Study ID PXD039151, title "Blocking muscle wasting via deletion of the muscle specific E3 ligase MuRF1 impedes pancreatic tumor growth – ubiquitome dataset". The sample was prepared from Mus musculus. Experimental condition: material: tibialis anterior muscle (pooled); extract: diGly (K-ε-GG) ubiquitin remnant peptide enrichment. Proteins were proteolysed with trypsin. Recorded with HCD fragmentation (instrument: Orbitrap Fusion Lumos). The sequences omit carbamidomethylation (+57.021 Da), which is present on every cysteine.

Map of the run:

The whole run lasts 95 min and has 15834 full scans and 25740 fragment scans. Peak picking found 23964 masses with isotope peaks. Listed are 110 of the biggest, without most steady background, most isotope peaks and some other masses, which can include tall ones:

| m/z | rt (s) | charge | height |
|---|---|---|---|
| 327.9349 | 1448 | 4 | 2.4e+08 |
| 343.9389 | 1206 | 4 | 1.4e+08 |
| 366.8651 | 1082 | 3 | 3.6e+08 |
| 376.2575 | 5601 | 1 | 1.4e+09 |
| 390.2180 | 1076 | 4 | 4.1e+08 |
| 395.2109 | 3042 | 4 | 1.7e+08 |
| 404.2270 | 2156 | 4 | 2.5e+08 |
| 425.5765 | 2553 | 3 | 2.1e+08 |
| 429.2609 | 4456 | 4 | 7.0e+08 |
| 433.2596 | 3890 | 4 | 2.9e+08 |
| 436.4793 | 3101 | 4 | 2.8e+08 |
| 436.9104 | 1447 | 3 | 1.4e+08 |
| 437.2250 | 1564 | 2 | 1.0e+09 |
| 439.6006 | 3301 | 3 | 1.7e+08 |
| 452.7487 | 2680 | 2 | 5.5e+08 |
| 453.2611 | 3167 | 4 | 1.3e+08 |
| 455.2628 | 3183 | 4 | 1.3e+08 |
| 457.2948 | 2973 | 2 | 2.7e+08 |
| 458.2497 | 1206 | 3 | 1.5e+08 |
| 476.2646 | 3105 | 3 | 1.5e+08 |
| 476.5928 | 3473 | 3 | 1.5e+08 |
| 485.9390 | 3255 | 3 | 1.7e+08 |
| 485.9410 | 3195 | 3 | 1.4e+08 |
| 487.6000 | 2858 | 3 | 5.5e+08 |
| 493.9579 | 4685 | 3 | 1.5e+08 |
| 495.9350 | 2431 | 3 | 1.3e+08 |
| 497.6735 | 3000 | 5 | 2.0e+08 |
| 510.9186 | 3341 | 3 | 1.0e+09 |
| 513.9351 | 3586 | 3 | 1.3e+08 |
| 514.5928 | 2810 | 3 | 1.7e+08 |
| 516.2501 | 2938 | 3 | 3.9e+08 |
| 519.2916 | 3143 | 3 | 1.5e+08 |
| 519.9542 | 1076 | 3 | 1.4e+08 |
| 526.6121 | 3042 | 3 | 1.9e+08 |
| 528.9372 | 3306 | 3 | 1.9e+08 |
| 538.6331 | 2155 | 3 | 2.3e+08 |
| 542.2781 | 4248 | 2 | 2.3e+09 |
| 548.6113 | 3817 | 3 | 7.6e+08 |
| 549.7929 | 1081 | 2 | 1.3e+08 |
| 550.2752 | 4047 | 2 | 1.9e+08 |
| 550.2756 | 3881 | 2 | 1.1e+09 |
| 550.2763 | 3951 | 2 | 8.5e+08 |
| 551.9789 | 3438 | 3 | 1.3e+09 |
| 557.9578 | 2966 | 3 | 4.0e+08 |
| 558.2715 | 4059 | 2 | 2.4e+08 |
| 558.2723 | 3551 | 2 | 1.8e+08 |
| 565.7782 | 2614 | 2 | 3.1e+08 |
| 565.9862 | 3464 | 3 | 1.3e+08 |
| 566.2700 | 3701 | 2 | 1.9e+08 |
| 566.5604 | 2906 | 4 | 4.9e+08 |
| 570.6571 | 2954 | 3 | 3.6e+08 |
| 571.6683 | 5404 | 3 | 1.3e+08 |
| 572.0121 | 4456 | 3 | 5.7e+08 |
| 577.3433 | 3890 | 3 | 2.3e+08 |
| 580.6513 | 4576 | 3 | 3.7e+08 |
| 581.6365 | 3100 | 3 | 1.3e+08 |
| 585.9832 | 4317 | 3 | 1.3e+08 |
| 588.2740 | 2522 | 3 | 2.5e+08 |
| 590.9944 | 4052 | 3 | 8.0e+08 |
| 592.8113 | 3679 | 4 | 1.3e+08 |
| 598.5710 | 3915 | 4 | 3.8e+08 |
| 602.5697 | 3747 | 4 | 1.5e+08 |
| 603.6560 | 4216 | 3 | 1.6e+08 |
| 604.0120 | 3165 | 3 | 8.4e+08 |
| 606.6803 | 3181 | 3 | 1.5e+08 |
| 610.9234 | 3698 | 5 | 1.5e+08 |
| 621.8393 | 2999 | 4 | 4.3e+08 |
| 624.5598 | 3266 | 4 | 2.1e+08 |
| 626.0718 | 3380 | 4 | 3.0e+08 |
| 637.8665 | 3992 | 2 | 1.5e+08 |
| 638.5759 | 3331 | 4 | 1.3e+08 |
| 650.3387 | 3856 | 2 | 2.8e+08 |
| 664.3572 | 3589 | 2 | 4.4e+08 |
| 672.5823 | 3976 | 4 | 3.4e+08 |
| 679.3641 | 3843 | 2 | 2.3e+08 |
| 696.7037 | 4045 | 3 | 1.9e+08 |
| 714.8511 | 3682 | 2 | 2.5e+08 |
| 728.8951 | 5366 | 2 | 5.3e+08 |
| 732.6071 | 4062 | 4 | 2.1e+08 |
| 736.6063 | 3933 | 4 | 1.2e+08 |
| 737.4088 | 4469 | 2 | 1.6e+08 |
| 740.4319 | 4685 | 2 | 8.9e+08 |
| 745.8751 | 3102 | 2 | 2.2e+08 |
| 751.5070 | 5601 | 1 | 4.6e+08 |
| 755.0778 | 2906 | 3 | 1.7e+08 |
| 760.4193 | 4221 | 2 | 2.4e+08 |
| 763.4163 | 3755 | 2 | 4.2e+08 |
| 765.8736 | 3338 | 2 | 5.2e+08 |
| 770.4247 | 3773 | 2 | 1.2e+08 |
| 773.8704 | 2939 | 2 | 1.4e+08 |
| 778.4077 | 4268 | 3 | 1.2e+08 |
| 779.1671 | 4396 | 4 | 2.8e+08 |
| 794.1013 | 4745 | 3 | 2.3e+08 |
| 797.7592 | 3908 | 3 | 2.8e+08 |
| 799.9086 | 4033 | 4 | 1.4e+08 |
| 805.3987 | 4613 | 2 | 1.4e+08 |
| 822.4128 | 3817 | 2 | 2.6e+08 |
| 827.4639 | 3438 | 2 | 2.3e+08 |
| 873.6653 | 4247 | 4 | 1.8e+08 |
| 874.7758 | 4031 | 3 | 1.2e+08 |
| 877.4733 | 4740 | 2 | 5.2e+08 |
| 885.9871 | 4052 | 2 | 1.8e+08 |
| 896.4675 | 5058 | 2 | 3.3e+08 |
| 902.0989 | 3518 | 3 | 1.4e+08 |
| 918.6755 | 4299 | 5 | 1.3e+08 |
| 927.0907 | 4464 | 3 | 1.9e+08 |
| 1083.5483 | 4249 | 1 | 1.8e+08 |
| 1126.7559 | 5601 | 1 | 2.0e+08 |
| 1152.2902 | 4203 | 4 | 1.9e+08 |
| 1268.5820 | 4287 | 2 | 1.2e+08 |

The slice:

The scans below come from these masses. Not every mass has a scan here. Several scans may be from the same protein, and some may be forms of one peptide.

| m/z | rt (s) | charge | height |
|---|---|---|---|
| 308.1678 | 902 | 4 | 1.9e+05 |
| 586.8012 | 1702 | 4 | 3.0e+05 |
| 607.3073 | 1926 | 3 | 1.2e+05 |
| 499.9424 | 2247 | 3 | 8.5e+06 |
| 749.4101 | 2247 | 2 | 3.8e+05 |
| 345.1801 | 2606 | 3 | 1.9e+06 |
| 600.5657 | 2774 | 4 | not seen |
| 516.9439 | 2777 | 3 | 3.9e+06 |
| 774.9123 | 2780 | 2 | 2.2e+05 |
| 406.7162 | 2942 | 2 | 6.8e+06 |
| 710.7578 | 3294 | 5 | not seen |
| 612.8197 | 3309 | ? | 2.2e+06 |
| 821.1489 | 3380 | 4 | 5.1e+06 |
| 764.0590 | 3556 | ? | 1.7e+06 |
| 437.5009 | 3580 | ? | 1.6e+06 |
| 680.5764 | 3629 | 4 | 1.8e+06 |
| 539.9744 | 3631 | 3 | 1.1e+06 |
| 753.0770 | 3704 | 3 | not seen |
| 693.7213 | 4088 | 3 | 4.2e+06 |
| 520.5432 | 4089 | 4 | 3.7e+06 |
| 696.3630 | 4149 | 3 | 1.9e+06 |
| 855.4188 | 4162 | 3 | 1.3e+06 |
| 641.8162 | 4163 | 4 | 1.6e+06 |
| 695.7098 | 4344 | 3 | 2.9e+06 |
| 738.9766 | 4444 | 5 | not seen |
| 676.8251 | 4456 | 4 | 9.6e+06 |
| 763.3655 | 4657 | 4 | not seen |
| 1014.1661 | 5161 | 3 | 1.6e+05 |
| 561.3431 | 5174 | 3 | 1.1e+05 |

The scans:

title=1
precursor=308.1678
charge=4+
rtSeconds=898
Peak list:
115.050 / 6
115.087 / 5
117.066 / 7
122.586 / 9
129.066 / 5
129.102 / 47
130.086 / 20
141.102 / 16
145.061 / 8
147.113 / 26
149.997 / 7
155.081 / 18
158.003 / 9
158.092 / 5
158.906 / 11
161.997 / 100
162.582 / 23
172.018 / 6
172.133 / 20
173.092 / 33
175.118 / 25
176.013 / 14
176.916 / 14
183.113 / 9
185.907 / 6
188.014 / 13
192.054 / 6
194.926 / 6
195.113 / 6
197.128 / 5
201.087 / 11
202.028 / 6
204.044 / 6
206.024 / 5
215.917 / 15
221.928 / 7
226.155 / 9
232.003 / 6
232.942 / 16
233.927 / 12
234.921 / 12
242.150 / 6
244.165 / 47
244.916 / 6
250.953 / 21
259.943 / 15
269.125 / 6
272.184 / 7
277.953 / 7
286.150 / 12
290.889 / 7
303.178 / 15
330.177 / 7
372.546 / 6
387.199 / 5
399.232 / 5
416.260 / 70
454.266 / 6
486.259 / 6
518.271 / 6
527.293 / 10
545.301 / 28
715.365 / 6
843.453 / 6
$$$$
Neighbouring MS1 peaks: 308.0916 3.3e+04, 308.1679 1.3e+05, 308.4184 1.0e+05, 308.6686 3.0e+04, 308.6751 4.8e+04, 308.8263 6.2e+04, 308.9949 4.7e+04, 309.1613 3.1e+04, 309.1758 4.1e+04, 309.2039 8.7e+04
Rank 1: SGK(+114.04)KLEDNPK
Est. probability: 80%
Other contenders: SGKK(+114.04)LEDNPK - 10%
The site of the modification is ambiguous.
Peak identities, assuming the first: 244.165: y2, 129.102: y1-H2O, 147.113: y1, 130.086: y1-NH3, 226.155: y2-H2O, 122.586: y2++, 145.061: b2, 117.066: a2, 843.453: y7, 715.365: y6, 387.199: b3

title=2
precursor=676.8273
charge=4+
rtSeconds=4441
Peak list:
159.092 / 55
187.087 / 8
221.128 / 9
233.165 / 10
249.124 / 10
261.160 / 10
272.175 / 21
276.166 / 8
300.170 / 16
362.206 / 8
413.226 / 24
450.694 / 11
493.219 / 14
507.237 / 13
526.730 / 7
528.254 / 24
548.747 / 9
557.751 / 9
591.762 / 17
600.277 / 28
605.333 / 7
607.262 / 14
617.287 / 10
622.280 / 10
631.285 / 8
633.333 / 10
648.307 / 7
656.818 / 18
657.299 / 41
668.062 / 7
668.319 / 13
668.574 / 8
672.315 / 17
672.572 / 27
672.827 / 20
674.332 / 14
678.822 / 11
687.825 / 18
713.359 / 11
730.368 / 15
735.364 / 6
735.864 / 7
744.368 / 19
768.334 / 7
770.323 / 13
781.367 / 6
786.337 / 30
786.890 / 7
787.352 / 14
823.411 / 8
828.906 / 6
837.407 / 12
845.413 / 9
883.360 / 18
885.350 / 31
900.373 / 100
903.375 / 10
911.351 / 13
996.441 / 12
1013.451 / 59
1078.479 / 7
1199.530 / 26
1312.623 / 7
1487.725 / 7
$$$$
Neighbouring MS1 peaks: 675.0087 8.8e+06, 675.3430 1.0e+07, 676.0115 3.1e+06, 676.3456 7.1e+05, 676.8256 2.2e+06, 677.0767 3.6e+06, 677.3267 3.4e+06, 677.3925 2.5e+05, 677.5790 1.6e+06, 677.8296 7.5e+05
Rank 1: LNFLESK(+114.04)FSLHEMLNEM(+15.99)SEFK selected as M+1
Est. probability: 45%
Peak identities: 900.373: y7, 1013.451: y8, 657.299: y5, 786.337: y6, 672.572: precursor-NH3++++ isotope, 672.827: precursor-NH3++++ 2nd isotope, 883.360: y7-NH3, 672.315: precursor-NH3++++, 507.237: y8++, 837.407: b13-NH3++, 996.441: y8-NH3, 450.694: y7++, 768.334: y6-H2O, 648.307: y20++++

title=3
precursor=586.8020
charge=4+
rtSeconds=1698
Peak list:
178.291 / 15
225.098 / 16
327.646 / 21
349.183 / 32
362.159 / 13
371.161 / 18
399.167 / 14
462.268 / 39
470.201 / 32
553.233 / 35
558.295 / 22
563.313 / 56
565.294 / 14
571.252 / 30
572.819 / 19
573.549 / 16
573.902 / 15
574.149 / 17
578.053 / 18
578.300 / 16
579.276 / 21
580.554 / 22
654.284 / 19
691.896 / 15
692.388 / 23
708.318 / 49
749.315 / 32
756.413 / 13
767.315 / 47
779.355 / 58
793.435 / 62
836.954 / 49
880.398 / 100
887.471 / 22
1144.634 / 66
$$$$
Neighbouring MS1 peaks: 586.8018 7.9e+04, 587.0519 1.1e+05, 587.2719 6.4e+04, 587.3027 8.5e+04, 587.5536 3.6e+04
Rank 1: HSSSATTSGQQKPLEK(+114.04)TISSR
Est. probability: 99%
Peak identities: 1144.634: y9, 793.435: y13++, 563.313: y5, 836.954: y14++, 462.268: y4, 553.233: b6-H2O, 349.183: y3, 470.201: b5, 571.252: b6, 692.388: y11-NH3++, 558.295: y14+++, 887.471: y15++, 327.646: b7-H2O++, 654.284: b7-H2O, 572.819: y9++, 371.161: b8-H2O++, 225.098: b2, 691.896: y11-H2O++, 399.167: b4, 756.413: y12-NH3++

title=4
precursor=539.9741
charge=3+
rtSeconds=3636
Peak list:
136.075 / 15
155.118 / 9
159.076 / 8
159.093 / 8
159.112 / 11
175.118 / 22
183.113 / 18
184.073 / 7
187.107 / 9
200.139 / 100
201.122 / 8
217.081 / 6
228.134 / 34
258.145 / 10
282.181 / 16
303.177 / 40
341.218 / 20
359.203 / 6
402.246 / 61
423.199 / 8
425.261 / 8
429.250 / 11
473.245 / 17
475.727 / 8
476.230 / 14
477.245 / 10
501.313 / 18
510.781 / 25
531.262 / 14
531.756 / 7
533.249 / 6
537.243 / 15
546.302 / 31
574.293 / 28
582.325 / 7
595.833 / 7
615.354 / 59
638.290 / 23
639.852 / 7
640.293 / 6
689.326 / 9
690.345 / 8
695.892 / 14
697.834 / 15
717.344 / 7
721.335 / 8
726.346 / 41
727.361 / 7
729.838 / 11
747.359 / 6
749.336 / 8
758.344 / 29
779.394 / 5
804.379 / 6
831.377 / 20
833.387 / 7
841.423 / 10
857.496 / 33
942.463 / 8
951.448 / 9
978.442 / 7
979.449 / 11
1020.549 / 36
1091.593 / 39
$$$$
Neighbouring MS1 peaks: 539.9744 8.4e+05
Rank 1: NLLSVAYK(+114.04)NVVGAR
Est. probability: 99%
Peak identities: 200.139: a2, 402.246: y4, 615.354: y6, 303.177: y3, 1091.593: y9, 1020.549: y8, 228.134: b2, 857.496: y7, 546.302: y9++, 510.781: y8++, 175.118: y1, 341.218: b3, 183.113: internal LS-H2O, 501.313: y5, 136.075: Imm-Y, 695.892: y12++, 429.250: y7++, 159.112: internal SV-CO, 258.145: internal SVA, 477.245: internal AYK(+114.04), 187.107: internal SV, 201.122: internal LS, 595.833: y10++

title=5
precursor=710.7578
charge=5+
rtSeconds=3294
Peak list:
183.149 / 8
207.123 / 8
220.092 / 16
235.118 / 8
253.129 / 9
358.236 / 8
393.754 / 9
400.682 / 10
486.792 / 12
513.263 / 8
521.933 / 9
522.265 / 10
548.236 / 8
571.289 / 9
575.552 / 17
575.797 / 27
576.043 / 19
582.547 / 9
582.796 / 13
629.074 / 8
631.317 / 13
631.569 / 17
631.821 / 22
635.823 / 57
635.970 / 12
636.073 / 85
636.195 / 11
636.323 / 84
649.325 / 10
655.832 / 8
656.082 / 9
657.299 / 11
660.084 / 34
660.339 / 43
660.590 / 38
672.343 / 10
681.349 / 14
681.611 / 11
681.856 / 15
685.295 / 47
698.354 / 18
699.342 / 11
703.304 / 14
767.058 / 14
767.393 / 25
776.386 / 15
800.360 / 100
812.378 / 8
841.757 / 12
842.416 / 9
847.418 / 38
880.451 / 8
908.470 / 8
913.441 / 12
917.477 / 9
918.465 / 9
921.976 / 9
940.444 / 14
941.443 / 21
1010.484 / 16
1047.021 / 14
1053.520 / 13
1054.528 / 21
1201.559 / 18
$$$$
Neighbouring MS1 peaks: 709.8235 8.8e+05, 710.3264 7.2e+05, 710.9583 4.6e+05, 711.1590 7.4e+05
Rank 1: IRTKPFAWGDGNHTLFHNPHVNPLPTGYEHP
Est. probability: 90%
Peak identities: 800.360: y7, 685.295: y6-H2O, 660.339: b17+++, 847.418: b22+++, 698.354: b18+++, 1010.484: y9, 776.386: b20+++, 1047.021: b18++, 703.304: y6, 913.441: y8, 400.682: y7++, 672.343: b12++, 917.477: b24+++, 253.129: y2, 235.118: y2-H2O, 548.236: internal PTGYE

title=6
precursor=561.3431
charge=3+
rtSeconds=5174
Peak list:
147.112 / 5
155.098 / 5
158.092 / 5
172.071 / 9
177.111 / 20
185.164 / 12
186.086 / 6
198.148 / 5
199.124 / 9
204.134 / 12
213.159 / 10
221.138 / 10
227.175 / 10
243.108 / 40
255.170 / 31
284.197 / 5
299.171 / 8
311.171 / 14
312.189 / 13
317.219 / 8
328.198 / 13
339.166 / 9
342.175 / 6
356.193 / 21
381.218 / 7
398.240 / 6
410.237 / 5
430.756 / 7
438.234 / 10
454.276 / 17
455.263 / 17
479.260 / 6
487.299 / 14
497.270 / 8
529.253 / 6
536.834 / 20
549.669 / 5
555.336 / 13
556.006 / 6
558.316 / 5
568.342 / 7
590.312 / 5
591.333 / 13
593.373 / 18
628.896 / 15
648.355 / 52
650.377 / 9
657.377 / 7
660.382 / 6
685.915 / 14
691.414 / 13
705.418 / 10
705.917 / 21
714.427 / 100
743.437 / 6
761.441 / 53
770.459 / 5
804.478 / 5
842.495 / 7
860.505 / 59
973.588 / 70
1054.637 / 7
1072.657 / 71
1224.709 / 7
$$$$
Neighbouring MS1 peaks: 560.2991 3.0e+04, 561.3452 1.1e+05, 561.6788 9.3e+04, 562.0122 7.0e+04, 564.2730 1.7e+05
Rank 1: (+27.99)-LLGNAIVIVLGHHLGK
Est. probability: 45%
Peak identities: 714.427: y14++, 1072.657: y10, 973.588: y9, 860.505: y8, 761.441: y7, 648.355: y6, 243.108: internal GNA, 255.170: b2, 356.193: internal LGNA, 705.917: y14-NH3++, 536.834: y10++, 593.373: y11++, 454.276: y4, 628.896: y12++, 487.299: y9++, 685.915: y13++, 312.189: b3, 691.414: b7-H2O, 591.333: y5, 555.336: precursor-H2O+++, 204.134: y2, 185.164: internal IV-CO, 213.159: internal IV, 227.175: a2, 172.071: internal GN, 317.219: y3, 299.171: internal NAI, 497.270: b5, 430.756: y8++, 381.218: y7++, 398.240: internal NAIV, 479.260: b5-H2O, 186.086: internal NA, 147.112: y1, 284.197: a3, 158.092: internal NA-CO

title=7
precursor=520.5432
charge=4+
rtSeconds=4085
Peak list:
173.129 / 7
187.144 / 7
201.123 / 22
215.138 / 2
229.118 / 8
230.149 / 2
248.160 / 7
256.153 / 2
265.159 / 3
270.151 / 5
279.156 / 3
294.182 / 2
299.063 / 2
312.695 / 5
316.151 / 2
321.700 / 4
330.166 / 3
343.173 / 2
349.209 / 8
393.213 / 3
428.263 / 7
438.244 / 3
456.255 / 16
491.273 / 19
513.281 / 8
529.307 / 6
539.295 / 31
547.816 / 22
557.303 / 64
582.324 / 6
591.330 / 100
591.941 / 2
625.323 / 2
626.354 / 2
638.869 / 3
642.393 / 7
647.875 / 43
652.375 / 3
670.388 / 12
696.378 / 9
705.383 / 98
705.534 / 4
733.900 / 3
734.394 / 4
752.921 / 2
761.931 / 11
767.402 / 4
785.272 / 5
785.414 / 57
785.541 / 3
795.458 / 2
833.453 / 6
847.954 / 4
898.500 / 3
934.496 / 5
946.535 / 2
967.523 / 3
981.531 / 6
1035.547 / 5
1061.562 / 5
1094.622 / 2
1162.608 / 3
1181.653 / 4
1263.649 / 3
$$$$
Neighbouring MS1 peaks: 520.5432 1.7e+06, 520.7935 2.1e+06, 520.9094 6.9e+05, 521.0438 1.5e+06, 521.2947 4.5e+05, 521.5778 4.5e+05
Rank 1: ERGITIDISLWK(+42.05)FETTK
Est. probability: 90%
Peak identities: 591.330: y9++, 705.383: y11++, 557.303: b5, 785.414: b7, 647.875: y10++, 539.295: b5-H2O, 547.816: y8++, 201.123: internal IS, 491.273: y7++, 456.255: b4, 670.388: b6, 761.931: y12++, 696.378: y11-H2O++, 229.118: internal ID, 349.209: y3, 428.263: a4, 642.393: a6, 248.160: y2, 173.129: internal IS-CO, 187.144: internal IT-CO, 529.307: a5, 981.531: y7, 582.324: y9-H2O++, 270.151: b5-H2O++, 1181.653: y9, 767.402: b7-H2O, 638.869: y10-H2O++, 967.523: b9-H2O, 330.166: internal TID, 393.213: b7++, 279.156: b5++, 898.500: b8, 438.244: b4-H2O, 652.375: b6-H2O, 625.323: y5, 215.138: internal IT, 343.173: b3, 1094.622: y8, 752.921: y12-H2O++, 230.149: y2-H2O, 795.458: y6, 316.151: internal DIS

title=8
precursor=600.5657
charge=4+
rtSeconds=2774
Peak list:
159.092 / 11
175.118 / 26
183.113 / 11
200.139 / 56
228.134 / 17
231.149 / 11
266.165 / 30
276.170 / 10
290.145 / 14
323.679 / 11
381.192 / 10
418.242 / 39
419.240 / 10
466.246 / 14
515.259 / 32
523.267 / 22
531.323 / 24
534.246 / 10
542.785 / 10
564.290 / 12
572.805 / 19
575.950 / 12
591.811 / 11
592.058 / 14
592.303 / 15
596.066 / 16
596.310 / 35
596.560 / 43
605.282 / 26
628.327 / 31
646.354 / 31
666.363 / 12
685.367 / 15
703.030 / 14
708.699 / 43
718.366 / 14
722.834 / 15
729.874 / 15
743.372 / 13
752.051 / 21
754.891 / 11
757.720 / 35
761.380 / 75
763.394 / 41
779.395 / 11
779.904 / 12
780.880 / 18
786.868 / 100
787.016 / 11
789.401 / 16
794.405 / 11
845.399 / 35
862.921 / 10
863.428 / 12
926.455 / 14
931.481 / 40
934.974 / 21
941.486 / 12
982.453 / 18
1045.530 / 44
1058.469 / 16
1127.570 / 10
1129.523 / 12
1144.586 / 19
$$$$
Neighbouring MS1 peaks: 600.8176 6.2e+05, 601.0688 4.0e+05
Rank 1: KFTGIKHEWQVNGLDDIKDR
Est. probability: 99%
Peak identities: 761.380: y6, 200.139: internal QV-CO, 1045.530: y9, 596.560: precursor-NH3++++ isotope, 708.699: y18+++, 763.394: b13++, 931.481: y8, 418.242: y3, 596.310: precursor-NH3++++, 757.720: y19+++, 646.354: y5, 628.327: b10++, 266.165: y4++, 175.118: y1, 531.323: y4, 523.267: y9++, 934.974: b16++, 572.805: y10++, 1144.586: y10, 228.134: internal QV, 596.066: precursor-H2O++++, 729.874: y12++, 926.455: b16-NH3++, 290.145: y2, 466.246: y8++, 743.372: y6-H2O, 863.428: y14++ isotope, 564.290: y10-NH3++, 754.891: b13-NH3++, 323.679: y5++, 159.092: Imm-W, 794.405: y13++, 1127.570: y10-NH3, 381.192: y6++, 276.170: b2, 862.921: y14++

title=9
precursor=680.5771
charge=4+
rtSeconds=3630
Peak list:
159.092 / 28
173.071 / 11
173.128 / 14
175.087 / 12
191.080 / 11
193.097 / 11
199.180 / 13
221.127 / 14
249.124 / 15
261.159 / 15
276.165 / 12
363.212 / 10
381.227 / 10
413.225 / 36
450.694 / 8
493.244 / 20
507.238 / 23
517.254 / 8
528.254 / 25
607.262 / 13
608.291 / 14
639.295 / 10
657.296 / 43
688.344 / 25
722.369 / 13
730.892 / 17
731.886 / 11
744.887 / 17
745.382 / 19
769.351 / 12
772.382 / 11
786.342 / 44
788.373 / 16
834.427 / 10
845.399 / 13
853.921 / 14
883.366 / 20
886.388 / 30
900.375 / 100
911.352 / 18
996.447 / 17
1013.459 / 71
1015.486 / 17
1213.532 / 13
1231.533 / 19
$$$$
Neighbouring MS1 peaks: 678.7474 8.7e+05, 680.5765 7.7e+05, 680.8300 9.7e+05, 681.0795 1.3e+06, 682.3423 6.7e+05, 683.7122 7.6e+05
Rank 1: LNFLESK(+114.04)FSLHEM(+15.99)LNEM(+15.99)SEFK
Est. probability: 85%
Peak identities: 900.375: y7, 1013.459: y8, 786.342: y6, 657.296: y5, 688.344: b16+++, 507.238: y8++, 883.366: y7-NH3, 996.447: y8-NH3, 261.159: internal FL, 853.921: b13++, 845.399: b13-NH3++, 639.295: y5-H2O, 450.694: y7++

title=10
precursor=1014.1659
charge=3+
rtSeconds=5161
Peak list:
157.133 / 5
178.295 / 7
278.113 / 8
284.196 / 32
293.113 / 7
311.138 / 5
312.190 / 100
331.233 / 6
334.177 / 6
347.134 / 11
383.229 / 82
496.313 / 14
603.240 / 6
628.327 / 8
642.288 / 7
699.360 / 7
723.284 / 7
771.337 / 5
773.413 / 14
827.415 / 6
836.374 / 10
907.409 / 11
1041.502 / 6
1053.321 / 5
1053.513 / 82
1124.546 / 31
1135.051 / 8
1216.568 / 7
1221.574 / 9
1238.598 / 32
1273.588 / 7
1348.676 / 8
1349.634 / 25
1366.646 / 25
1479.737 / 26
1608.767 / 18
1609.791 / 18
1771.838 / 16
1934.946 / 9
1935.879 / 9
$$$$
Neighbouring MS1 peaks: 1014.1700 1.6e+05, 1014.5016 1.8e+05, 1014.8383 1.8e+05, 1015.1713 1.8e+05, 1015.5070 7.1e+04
Rank 1: (+27.99)-LGLALNYSVFYYEIQNAPEQACHLAK
Est. probability: 90%
Peak identities: 312.190: b3, 1053.513: y9, 383.229: b4, 1238.598: y11, 284.196: a3, 1124.546: y10, 1479.737: y13, 1366.646: y12, 1349.634: y12-NH3, 1608.767: y14, 1771.838: y15, 496.313: b5, 773.413: b7, 1221.574: y11-NH3, 628.327: y5, 278.113: internal NY, 723.284: internal PEQACH, 699.360: y6, 293.113: internal YE, 827.415: y7, 1041.502: y17++, 603.240: internal FYYE, 331.233: y3, 334.177: internal SVF, 311.138: internal FY

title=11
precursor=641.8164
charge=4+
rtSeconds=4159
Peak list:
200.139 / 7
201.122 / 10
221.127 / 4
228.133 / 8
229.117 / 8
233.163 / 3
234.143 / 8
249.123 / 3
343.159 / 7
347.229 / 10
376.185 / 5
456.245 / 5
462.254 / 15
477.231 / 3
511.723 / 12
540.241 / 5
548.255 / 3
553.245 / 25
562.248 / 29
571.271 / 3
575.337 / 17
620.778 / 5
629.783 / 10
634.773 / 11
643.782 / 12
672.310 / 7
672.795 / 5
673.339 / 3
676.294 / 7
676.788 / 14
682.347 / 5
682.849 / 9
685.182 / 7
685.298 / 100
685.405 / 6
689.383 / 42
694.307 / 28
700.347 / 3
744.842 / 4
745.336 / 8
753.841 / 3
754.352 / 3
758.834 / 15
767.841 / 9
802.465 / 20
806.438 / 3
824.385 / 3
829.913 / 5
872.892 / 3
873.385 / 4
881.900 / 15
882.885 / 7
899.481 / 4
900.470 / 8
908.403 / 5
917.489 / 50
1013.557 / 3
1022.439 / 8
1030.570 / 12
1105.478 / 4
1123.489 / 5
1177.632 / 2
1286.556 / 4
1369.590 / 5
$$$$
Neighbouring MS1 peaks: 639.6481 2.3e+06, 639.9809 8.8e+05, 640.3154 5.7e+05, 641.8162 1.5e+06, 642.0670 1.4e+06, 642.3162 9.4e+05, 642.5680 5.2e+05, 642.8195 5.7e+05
Rank 1: NLQHHDYNTYTFLDLNLDLSK
Est. probability: 99%
Peak identities: 685.298: b11-H2O++, 917.489: y8, 689.383: y6, 562.248: b9++, 694.307: b11++, 553.245: b9-H2O++, 802.465: y7, 575.337: y5, 462.254: y4, 758.834: b12-H2O++, 881.900: b14++, 1030.570: y9, 511.723: b8++, 643.782: b10++, 634.773: b10-H2O++, 201.122: internal LS, 347.229: y3, 767.841: b12++, 228.133: b2, 229.117: internal LD, 745.336: b6, 900.470: y8-NH3, 234.143: y2, 1022.439: b8, 343.159: internal DLN, 200.139: a2, 908.403: b7, 376.185: internal FLD, 456.245: internal LDLN, 1123.489: b9, 1369.590: b11-H2O, 1286.556: b10, 1105.478: b9-H2O, 221.127: internal TF-CO, 899.481: y8-H2O, 873.385: b14-NH3++, 249.123: internal TF, 477.231: internal TFLD, 1013.557: y9-NH3, 824.385: b13++, 872.892: b14-H2O++, 1177.632: y10

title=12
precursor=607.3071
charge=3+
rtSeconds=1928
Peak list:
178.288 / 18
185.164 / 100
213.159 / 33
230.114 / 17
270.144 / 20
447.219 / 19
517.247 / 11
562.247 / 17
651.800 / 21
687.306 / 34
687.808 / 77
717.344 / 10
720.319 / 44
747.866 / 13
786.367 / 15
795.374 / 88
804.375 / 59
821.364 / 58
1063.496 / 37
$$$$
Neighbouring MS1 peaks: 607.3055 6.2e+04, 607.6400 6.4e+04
Rank 1: VISSIEQK(+114.04)TSADGNEK
Est. probability: 90%
Peak identities: 185.164: a2, 795.374: y14-H2O++, 804.375: y14++, 821.364: y8, 720.319: y7, 1063.496: y9, 213.159: b2, 651.800: y11-H2O++, 447.219: y4, 562.247: y5, 717.344: y12++

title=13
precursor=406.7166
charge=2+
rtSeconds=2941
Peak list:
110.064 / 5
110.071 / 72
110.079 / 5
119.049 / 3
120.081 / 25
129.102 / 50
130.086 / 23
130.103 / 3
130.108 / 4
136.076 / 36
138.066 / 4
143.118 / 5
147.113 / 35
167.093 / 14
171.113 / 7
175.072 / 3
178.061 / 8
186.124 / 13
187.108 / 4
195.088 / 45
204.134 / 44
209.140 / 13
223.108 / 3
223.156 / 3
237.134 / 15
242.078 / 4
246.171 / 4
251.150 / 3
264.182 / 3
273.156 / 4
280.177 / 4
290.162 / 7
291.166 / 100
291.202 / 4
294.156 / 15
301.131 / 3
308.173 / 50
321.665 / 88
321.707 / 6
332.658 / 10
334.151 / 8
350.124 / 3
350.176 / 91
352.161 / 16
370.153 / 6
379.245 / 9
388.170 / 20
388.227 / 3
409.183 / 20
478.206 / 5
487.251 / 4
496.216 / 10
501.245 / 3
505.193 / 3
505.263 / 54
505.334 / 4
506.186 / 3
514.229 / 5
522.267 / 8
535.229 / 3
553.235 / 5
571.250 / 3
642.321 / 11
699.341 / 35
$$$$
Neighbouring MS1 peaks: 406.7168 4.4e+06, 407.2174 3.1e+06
Rank 1: IGHVDSGK
Est. probability: 99%
Peak identities: 291.166: y3, 350.176: y7++, 321.665: y6++, 110.071: Imm-H, 505.263: y5, 308.173: b3, 129.102: y1-H2O, 195.088: y4-NH3++, 204.134: y2, 147.113: y1, 699.341: y7, 130.086: y1-NH3, 409.183: internal GHVD, 352.161: internal HVD, 237.134: internal HV, 294.156: internal GHV, 209.140: internal HV-CO, 186.124: y2-H2O, 642.321: y6, 522.267: b5, 290.162: b3-H2O, 171.113: b2, 143.118: a2, 280.177: a3, 187.108: y2-NH3, 487.251: y5-H2O, 273.156: y3-H2O

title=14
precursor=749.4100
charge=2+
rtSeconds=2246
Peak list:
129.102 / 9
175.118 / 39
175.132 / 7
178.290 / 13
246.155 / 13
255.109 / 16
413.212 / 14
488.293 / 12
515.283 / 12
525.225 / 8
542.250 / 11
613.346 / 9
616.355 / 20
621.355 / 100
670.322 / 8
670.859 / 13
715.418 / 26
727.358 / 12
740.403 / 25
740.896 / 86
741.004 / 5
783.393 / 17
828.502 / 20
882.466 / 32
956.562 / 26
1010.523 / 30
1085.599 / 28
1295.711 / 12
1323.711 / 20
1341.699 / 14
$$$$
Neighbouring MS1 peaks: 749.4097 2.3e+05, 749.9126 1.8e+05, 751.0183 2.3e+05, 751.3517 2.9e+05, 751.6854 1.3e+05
Rank 1: (+42.01)-VDREQLVQK(+114.04)AR
Est. probability: 99%
Peak identities: 621.355: y9++, 740.896: precursor-NH3++, 175.118: y1, 882.466: b7, 1010.523: b8, 1085.599: y8, 956.562: y7, 715.418: y5, 740.403: precursor-H2O++, 616.355: y4, 1323.711: b10, 828.502: y6, 783.393: b6, 413.212: b3, 246.155: y2, 1295.711: a10, 488.293: y3, 542.250: b4, 670.322: b5, 525.225: b4-NH3

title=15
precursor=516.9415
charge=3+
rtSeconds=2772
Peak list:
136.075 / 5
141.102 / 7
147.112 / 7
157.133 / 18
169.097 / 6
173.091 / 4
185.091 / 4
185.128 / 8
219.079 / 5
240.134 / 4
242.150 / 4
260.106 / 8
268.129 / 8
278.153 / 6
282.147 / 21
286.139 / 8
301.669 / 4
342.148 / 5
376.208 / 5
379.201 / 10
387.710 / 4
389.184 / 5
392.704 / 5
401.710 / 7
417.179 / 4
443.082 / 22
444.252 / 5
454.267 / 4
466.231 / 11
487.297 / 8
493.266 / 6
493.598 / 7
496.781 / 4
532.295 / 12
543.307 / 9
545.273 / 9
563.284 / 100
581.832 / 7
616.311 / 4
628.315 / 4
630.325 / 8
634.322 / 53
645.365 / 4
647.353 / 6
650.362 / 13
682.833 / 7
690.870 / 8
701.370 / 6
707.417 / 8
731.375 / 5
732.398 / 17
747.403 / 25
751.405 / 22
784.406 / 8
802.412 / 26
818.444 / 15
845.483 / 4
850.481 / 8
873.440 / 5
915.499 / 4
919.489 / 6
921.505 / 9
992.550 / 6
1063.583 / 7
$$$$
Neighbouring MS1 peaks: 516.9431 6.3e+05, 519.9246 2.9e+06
Rank 1: MQKEITALAPSTMK
Est. probability: 90%
Peak identities: 563.284: y5, 634.322: y6, 802.412: b7, 747.403: y7, 282.147: y5++, 157.133: internal AL-CO, 818.444: y8, 466.231: y4, 379.201: y3, 545.273: y5-H2O, 784.406: b7-H2O, 286.139: internal PST, 630.325: b5, 260.106: b2, 185.128: internal AL, 268.129: internal PST-H2O, 401.710: b7++, 147.112: y1, 141.102: internal AP-CO, 919.489: y9, 169.097: internal AP, 278.153: y2, 731.375: b6, 392.704: b7-H2O++, 645.365: y12++, 185.091: internal PS, 915.499: b8, 173.091: internal TA, 417.179: internal PSTM, 616.311: y6-H2O

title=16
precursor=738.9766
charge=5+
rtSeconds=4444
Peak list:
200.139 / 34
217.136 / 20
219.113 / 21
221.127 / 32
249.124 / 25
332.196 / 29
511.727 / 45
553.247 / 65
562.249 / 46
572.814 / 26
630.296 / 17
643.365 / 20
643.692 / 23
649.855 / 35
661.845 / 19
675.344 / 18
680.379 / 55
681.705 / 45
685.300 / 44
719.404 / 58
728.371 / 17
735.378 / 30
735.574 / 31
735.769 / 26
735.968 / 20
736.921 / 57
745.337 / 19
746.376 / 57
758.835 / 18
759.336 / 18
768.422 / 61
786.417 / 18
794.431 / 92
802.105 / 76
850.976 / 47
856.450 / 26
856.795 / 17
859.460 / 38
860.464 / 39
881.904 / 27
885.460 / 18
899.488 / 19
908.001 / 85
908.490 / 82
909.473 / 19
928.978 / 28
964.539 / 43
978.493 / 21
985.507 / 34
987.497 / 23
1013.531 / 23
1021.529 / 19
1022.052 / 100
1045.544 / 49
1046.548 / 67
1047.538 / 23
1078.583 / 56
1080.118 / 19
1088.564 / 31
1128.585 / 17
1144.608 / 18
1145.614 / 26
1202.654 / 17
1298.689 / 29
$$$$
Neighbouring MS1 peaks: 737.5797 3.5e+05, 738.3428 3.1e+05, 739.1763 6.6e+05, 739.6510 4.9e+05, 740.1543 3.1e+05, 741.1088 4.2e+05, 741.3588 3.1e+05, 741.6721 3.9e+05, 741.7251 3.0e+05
Rank 1: NLQHHDYNTYTFLDLNLDLSKFRLPQPSSGR selected as M+1
Est. probability: 99%
Peak identities: 1022.052: y18++, 794.431: y14++, 908.001: y16++, 802.105: y21+++, 553.247: b9-H2O++, 768.422: y20+++, 719.404: y19+++, 736.921: y13++, 680.379: y12++, 850.976: y15++, 562.249: b9++, 511.727: b8++, 681.705: y18+++, 685.300: b11-H2O++, 964.539: y17++, 200.139: a2, 221.127: internal TF-CO, 572.814: y10++, 249.124: internal TF, 1013.531: y18-NH3++, 643.365: y17+++, 745.337: b6, 899.488: y16-NH3++, 759.336: b12-H2O++ isotope, 758.835: b12-H2O++, 1202.654: y21++, 728.371: y7

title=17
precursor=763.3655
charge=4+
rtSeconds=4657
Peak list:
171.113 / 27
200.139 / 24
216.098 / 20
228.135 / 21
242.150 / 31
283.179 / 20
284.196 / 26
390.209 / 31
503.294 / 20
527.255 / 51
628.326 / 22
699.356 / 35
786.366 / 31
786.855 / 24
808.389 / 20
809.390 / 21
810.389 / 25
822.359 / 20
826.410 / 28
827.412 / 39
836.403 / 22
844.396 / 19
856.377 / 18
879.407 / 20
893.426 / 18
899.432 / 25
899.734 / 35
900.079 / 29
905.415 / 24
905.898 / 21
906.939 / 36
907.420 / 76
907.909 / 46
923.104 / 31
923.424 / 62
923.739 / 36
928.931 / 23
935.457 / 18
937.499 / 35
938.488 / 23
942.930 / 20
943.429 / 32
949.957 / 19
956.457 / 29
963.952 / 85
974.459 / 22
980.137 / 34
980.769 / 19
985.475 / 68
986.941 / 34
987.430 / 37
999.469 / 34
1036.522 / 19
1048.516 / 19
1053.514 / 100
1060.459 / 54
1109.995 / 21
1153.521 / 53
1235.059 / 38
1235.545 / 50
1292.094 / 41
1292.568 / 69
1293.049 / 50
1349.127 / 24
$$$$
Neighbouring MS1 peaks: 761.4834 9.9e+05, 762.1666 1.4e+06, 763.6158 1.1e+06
Against scan 10, this peptide measures about 9.96 Da heavier. Recurring here: scan 10's y5, y6, y7 and y9.
Rank 1: LGLALNYSVFYYEIQNAPEQACHLAK + a calcium ion in place of two protons (+37.947 Da) (site open)
Est. probability: 90%
Peak identities: 1053.514: y9, 1060.459: y17++, 1153.521: y19++, 527.255: y9++, 1292.094: y21++, 827.412: y7, 1235.059: y20++, 699.356: y6, 986.941: y16++, 923.104: y23+++, 242.150: internal GLA, 956.457: y8, 171.113: b2, 284.196: b3, 810.389: y7-NH3, 200.139: y2-H2O, 905.415: y15++, 628.326: y5, 1109.995: y18++

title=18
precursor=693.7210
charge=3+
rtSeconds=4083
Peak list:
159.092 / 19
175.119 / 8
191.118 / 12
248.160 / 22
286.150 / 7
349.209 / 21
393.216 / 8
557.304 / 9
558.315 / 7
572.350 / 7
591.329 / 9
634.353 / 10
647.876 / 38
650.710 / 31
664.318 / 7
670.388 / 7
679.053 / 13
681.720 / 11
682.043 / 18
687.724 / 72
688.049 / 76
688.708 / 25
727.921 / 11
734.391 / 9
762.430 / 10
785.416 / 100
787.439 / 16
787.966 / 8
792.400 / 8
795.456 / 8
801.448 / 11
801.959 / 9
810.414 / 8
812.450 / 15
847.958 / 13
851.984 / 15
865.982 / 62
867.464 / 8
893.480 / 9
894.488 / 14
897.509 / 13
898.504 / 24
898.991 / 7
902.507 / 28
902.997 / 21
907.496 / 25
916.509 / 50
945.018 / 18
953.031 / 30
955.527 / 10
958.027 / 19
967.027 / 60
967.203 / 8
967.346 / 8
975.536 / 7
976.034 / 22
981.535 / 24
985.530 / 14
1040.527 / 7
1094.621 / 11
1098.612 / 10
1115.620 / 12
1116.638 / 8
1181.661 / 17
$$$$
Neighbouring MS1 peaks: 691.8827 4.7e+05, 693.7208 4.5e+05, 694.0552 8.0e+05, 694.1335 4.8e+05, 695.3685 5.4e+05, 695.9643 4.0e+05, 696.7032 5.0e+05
The same neutral mass as scan 7, at another charge and at about the same time. Shared peaks include that scan's y2, y3, y6, y7, y8, y9, y9++ and y10++.
Rank 1: ERGITIDISLWK(+42.05)FETTK
Est. probability: 90%
Peak identities: 785.416: b7, 688.049: precursor-NH3+++, 687.724: precursor-H2O+++, 865.982: b14++, 967.027: b16++, 916.509: b15++, 647.876: y10++, 650.710: y16+++, 907.496: b15-H2O++, 898.504: b8, 981.535: y7, 248.160: y2, 349.209: y3, 159.092: Imm-W, 958.027: b16-H2O++, 1181.661: y9, 812.450: y13++, 985.530: b9, 897.509: y15++, 727.921: b12++, 801.448: b13++, 1094.621: y8, 1098.612: b10, 557.304: b5, 591.329: y9++, 393.216: b7++, 795.456: y6, 286.150: b2, 670.388: b6

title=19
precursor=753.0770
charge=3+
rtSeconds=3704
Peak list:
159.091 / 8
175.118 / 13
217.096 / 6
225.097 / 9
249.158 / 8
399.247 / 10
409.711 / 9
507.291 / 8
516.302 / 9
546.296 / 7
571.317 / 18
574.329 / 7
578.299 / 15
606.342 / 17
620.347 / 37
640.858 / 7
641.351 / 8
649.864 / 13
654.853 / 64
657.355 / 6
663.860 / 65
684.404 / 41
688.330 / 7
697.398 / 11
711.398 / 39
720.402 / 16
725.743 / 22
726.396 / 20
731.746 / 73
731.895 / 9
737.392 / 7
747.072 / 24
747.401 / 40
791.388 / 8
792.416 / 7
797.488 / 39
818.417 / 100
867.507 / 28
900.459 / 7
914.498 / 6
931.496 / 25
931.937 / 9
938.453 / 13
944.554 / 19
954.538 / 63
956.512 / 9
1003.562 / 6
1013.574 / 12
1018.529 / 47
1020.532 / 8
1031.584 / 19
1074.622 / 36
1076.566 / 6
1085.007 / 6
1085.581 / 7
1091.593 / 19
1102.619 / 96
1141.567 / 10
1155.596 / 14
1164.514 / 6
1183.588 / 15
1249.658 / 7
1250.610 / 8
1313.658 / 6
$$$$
Rank 1: RSEVVILFSAHSLPM(+15.99)SVVNR
Est. probability: 99%
Peak identities: 818.417: y7, 1102.619: b10, 731.746: precursor-CH4SO+++, 663.860: b12++, 654.853: b12-H2O++, 954.538: y9-CH4SO, 1018.529: y9, 684.404: b6, 747.401: precursor-NH3+++, 797.488: b7, 711.398: b13-H2O++, 620.347: b11++, 1074.622: a10, 867.507: y8-CH4SO, 931.496: y8, 747.072: precursor-H2O+++, 1091.593: y10-CH4SO, 944.554: b8, 1031.584: b9, 571.317: b5, 720.402: b13++, 578.299: y10++, 1155.596: y10, 175.118: y1, 1013.574: b9-H2O, 399.247: b7++, 225.097: internal HS, 409.711: y7++, 516.302: b9++, 507.291: b9-H2O++, 546.296: y10-CH4SO++, 1249.658: y12-CH4SO, 574.329: y5, 1313.658: y12

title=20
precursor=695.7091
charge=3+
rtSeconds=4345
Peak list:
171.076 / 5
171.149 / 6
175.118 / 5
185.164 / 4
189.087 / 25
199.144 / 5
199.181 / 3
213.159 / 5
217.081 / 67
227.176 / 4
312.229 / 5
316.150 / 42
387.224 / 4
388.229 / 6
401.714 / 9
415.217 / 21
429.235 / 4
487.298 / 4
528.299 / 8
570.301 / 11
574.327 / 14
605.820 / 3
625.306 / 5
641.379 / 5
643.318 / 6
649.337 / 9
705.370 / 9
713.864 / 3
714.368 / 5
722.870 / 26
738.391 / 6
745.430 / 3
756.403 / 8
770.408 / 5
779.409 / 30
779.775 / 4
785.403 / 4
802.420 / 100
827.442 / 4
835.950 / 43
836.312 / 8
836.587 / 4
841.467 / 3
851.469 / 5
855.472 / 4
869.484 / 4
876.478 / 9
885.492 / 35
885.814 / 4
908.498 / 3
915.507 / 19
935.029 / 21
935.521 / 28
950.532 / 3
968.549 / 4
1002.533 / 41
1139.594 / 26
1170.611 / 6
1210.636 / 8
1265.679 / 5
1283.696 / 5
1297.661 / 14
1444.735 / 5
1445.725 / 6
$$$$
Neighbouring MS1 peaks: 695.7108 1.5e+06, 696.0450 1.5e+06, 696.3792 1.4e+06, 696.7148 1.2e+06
Rank 1: SEVVILFSAHSLPMSVVNR
Est. probability: 99%
Peak identities: 802.420: y7, 217.081: b2, 835.950: y15++, 316.150: b3, 1002.533: y9, 885.492: y16++, 779.409: y14++, 722.870: y13++, 1139.594: y10, 189.087: a2, 935.029: y17++, 415.217: b4, 915.507: y8, 574.327: y5, 1297.661: y12, 570.301: y10++, 705.370: y6, 876.478: y16-H2O++, 649.337: y12++, 401.714: y7++, 1210.636: y11, 756.403: b14++, 528.299: b5, 388.229: y3, 1170.611: b11, 171.149: internal VV-CO, 199.144: internal VV, 1444.735: y13, 641.379: b6, 312.229: internal VVI, 175.118: y1, 213.159: internal VI, 770.408: y14-H2O++, 714.368: y13-H2O++ isotope, 1265.679: b12-H2O, 1283.696: b12, 185.164: internal VI-CO, 487.298: y4, 827.442: y15-NH3++, 227.176: internal IL, 785.403: y7-NH3, 387.224: a4, 199.181: internal IL-CO, 713.864: y13-H2O++, 605.820: y11++

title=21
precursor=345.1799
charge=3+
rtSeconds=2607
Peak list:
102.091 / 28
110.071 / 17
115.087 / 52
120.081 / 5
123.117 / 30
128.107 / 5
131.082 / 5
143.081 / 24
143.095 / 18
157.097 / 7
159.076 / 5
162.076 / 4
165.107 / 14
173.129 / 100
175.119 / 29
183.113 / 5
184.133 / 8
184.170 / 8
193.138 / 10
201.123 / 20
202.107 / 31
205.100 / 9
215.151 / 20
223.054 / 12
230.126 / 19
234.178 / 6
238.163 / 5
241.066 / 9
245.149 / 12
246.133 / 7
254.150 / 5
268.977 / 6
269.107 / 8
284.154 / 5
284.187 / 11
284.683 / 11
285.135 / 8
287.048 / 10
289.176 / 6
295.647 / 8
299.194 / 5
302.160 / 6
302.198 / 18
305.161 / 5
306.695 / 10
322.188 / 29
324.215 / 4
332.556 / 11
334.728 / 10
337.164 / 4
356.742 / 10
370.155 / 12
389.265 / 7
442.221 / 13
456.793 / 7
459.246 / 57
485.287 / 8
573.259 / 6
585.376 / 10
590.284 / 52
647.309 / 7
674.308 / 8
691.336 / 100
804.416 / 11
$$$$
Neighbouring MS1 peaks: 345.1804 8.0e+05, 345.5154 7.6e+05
Rank 1: AASLTMHFR
Est. probability: 99%
Peak identities: 691.336: y5, 173.129: internal SL-CO, 459.246: y3, 115.087: a2, 590.284: y4, 322.188: y2, 175.119: y1, 143.081: b2, 201.123: internal SL, 230.126: y3++, 110.071: Imm-H, 442.221: y3-NH3, 370.155: internal TMH, 804.416: y6, 674.308: y5-NH3, 295.647: y4++, 269.107: internal MH, 285.135: internal HF, 573.259: y4-NH3, 305.161: y2-NH3, 159.076: internal AS, 120.081: Imm-F, 131.082: internal AS-CO, 183.113: internal SL-H2O, 337.164: y5-H2O++

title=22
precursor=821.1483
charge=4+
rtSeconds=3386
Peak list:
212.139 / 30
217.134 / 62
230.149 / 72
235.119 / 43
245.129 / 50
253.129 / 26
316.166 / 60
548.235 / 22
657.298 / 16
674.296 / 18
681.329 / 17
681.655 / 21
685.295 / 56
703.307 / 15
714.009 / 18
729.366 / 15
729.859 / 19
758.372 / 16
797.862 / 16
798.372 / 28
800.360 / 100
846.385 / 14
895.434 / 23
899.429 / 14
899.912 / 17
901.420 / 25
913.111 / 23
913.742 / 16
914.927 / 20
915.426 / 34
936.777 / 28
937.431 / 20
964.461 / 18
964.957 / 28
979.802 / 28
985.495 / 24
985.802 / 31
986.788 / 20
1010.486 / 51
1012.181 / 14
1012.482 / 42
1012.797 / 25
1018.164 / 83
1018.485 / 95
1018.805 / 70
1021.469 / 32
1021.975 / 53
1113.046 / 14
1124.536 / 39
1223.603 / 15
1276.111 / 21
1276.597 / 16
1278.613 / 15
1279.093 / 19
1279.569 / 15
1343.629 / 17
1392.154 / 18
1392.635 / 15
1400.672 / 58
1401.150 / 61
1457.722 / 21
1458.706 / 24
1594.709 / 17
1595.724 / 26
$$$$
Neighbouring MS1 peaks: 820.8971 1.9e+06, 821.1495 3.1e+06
Rank 1: TKPFAWGDGNHTLFHNPHVNPLPTGYEHP selected as M+1
Est. probability: 65%
Other contenders: TKPFAWGDGN(+0.98)HTLFHNPHVNPLPTGYEHP - 15%; TKPFAWGDGNHTLFHN(+0.98)PHVNPLPTGYEHP - 5%
Peak identities, assuming the first: 800.360: y7, 230.149: b2, 316.166: internal PFA, 685.295: y6-H2O, 1010.486: y9, 235.119: y2-H2O, 1124.536: y10, 212.139: b2-H2O, 253.129: y2, 895.434: y8-H2O, 548.235: internal PTGYE, 1457.722: y13, 674.296: internal PFAWGD, 1343.629: y12-NH3, 1223.603: y11, 729.366: y13++, 703.307: y6, 846.385: y15-NH3++

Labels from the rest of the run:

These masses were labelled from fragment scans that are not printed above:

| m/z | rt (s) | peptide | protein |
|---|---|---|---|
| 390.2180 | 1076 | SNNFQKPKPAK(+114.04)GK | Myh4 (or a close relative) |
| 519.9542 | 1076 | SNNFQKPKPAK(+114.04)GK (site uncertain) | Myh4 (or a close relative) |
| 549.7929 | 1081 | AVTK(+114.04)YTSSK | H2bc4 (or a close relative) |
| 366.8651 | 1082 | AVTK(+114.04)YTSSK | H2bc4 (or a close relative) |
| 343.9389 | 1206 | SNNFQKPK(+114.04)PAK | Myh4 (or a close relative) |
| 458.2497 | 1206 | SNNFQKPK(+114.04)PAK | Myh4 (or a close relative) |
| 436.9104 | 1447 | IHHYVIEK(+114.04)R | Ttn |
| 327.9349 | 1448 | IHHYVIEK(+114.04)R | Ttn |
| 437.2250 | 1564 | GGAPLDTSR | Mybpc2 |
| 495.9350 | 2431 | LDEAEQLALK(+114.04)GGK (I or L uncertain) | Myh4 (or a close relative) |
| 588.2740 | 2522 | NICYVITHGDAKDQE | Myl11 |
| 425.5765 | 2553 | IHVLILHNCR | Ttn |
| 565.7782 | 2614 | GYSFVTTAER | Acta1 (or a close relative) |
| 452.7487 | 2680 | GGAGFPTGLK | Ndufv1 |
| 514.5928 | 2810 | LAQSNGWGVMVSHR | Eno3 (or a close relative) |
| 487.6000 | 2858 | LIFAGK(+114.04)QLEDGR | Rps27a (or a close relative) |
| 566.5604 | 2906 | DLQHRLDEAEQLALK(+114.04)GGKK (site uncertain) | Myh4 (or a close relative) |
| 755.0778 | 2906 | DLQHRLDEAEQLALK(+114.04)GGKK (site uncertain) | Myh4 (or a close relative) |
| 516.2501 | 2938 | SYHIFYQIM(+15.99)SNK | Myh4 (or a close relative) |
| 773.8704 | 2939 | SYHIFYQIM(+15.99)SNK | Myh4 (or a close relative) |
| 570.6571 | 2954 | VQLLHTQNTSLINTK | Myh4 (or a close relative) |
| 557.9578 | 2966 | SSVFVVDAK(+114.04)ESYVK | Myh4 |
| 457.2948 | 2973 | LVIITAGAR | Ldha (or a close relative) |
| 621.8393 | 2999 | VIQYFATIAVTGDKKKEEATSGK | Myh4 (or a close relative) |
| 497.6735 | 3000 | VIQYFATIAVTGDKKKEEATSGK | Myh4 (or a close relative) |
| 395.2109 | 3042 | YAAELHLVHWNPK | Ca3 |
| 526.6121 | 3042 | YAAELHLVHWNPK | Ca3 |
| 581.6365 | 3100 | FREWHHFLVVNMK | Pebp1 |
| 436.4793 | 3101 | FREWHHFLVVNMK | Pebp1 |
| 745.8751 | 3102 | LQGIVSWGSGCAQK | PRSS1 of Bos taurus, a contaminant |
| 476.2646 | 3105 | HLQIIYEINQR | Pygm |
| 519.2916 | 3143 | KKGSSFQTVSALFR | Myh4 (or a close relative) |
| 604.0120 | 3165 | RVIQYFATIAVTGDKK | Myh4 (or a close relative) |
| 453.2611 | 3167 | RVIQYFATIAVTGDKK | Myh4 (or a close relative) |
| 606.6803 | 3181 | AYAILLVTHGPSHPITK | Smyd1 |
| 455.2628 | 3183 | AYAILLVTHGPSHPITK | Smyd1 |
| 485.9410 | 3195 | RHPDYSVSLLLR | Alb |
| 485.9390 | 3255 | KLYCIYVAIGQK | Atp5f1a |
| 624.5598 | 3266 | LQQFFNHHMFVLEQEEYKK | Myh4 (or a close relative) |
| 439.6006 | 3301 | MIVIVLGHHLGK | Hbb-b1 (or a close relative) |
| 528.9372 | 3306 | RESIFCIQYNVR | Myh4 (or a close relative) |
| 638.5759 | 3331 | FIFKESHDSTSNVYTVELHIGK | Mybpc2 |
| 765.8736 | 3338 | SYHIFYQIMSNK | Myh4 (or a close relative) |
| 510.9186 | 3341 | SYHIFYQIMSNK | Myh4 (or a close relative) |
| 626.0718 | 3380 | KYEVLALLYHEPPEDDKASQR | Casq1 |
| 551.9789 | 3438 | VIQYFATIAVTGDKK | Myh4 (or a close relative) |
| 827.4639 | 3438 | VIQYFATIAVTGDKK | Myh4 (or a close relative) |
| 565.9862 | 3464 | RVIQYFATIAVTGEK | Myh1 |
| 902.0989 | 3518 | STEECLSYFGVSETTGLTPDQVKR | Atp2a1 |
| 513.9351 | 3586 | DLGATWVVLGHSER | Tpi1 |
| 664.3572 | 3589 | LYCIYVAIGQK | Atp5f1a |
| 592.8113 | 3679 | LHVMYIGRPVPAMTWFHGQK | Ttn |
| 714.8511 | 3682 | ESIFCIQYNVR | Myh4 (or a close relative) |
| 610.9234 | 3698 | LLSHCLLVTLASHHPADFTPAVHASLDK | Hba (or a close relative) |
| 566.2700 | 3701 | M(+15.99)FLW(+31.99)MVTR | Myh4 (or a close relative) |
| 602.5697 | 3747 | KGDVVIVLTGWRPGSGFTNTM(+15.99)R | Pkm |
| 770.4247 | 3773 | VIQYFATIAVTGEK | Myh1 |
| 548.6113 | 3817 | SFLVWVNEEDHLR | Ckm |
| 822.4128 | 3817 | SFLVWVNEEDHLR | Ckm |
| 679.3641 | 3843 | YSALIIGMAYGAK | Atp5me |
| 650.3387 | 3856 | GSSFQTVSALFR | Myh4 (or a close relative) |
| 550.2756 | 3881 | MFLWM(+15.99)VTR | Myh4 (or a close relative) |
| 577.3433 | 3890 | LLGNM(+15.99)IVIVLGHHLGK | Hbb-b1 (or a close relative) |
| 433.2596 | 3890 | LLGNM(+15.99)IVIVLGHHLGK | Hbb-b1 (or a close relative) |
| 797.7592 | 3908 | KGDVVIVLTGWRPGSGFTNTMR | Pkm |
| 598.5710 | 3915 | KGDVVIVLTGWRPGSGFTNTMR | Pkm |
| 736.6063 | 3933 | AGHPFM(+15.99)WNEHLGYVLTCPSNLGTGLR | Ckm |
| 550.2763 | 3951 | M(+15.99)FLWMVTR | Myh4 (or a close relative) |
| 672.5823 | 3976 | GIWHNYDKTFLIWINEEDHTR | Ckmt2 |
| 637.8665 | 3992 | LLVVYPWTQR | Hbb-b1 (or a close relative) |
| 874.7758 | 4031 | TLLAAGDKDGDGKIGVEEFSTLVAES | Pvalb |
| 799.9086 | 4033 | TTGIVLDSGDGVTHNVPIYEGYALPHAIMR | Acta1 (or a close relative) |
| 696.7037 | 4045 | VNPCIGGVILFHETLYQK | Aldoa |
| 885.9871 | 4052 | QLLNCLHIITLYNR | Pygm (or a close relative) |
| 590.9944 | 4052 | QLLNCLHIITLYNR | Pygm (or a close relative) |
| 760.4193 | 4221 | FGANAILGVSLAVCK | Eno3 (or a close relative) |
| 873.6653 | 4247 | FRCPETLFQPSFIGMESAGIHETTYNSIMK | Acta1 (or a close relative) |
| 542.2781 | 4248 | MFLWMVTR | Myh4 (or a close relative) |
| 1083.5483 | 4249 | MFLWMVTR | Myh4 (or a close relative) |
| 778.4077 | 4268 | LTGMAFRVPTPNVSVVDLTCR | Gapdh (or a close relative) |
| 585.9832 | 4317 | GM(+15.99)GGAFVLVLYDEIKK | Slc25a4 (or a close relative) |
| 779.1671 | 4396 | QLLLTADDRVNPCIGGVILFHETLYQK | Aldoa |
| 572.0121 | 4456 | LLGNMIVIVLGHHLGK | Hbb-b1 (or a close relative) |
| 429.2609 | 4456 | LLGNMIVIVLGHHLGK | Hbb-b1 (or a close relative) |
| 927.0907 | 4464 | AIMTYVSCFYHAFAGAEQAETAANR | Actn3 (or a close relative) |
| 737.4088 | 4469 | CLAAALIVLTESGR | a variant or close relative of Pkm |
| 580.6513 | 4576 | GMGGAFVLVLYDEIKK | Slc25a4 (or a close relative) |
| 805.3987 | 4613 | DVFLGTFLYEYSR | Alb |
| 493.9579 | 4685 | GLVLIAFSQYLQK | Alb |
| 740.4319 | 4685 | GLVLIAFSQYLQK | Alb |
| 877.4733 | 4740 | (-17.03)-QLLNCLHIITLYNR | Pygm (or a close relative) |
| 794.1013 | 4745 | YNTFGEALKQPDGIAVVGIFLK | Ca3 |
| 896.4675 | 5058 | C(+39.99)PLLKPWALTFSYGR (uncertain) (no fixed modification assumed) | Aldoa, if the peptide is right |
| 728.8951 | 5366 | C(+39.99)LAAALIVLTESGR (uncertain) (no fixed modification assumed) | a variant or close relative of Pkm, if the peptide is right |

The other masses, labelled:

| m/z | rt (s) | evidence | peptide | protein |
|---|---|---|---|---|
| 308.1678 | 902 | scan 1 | SGK(+114.04)KLEDNPK (site uncertain) | Eef1a2 |
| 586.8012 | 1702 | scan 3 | HSSSATTSGQQKPLEK(+114.04)TISSR | Synm |
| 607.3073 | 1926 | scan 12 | VISSIEQK(+114.04)TSADGNEK | Ywhag |
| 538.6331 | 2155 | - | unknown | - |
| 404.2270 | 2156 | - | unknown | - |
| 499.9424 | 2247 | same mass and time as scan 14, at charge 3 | (+42.01)-VDREQLVQK(+114.04)AR | Ywhag |
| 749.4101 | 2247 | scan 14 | (+42.01)-VDREQLVQK(+114.04)AR | Ywhag |
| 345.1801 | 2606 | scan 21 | AASLTMHFR | Synm |
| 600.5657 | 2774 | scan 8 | KFTGIKHEWQVNGLDDIKDR | Cfl2 |
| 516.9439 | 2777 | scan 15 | MQKEITALAPSTMK | Acta1 (or a close relative) |
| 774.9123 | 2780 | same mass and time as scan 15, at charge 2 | MQKEITALAPSTMK | Acta1 (or a close relative) |
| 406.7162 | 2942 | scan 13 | IGHVDSGK | Eef1a2 (or a close relative) |
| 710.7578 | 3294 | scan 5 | IRTKPFAWGDGNHTLFHNPHVNPLPTGYEHP | Cox6a2 |
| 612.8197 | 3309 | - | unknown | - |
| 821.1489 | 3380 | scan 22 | TKPFAWGDGNHTLFHNPHVNPLPTGYEHP selected as M+1 (modification uncertain) | Cox6a2 |
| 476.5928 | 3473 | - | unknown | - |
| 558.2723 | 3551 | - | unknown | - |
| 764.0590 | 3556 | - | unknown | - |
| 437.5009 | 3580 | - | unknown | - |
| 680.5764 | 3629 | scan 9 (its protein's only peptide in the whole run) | LNFLESK(+114.04)FSLHEM(+15.99)LNEM(+15.99)SEFK | Ampd3 (rests on one peptide) |
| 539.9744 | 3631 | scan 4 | NLLSVAYK(+114.04)NVVGAR | Ywhag (or a close relative) |
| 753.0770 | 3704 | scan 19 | RSEVVILFSAHSLPM(+15.99)SVVNR | Fech |
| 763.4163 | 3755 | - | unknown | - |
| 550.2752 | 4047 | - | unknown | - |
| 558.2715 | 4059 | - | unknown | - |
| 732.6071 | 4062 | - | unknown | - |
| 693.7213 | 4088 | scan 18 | ERGITIDISLWK(+42.05)FETTK | Eef1a2 |
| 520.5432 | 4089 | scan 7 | ERGITIDISLWK(+42.05)FETTK | Eef1a2 |
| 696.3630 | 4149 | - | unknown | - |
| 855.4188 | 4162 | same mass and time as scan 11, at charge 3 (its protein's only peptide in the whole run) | NLQHHDYNTYTFLDLNLDLSK | Ndufv3 (rests on one peptide) |
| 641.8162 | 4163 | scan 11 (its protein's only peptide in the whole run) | NLQHHDYNTYTFLDLNLDLSK | Ndufv3 (rests on one peptide) |
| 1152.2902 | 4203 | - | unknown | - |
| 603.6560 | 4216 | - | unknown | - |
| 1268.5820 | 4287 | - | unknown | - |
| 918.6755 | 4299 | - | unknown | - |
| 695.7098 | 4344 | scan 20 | SEVVILFSAHSLPMSVVNR | Fech |
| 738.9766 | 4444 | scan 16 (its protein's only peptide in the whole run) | NLQHHDYNTYTFLDLNLDLSKFRLPQPSSGR selected as M+1 | Ndufv3 (rests on one peptide) |
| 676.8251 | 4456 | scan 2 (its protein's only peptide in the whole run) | LNFLESK(+114.04)FSLHEMLNEM(+15.99)SEFK selected as M+1 (only a guess) | Ampd3, if the peptide is right (rests on one peptide) |
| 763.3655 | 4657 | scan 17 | LGLALNYSVFYYEIQNAPEQACHLAK plus a calcium ion in place of two protons (+37.947 Da), site not determined | Ywhag |
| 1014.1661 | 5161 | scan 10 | (+27.99)-LGLALNYSVFYYEIQNAPEQACHLAK | Ywhag |
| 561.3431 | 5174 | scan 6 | (+27.99)-LLGNAIVIVLGHHLGK (only a guess) | Hbb-b2 (or a close relative), if the peptide is right |
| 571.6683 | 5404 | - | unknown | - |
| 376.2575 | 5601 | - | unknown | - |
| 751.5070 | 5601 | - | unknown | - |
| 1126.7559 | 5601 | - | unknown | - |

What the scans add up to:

- Scans 1, 7, 13 and 18: 3 peptides of Elongation factor 1-alpha 2 (Eef1a2, P62631). These scans cover residues 13-20, 68-84 and 383-392 of its 463 residues. 1 of the peptides could also come from a close relative.
- Scans 3 and 21: 2 peptides of Synemin (Synm, Q70IV5). These scans cover residues 159-167 and 403-423 of its 1561 residues.
- Scans 4, 10, 12, 14 and 17: 4 peptides of 14-3-3 protein gamma (Ywhag, P61982). These scans cover residues 2-12, 43-56, 62-77 and 173-198 of its 247 residues. 1 of the peptides could also come from a close relative.
- Scans 5 and 22: 2 peptides of Cytochrome c oxidase subunit 6A2, mitochondrial (Cox6a2, P43023). These scans cover residues 67-97 of its 97 residues.
- Scans 11 and 16: 2 peptides of NADH dehydrogenase [ubiquinone] flavoprotein 3, mitochondrial (Ndufv3, Q8BK30). These scans cover residues 69-99 of its 104 residues.
- Scans 19 and 20: 2 peptides of Ferrochelatase, mitochondrial (Fech, P22315). These scans cover residues 252-271 of its 422 residues.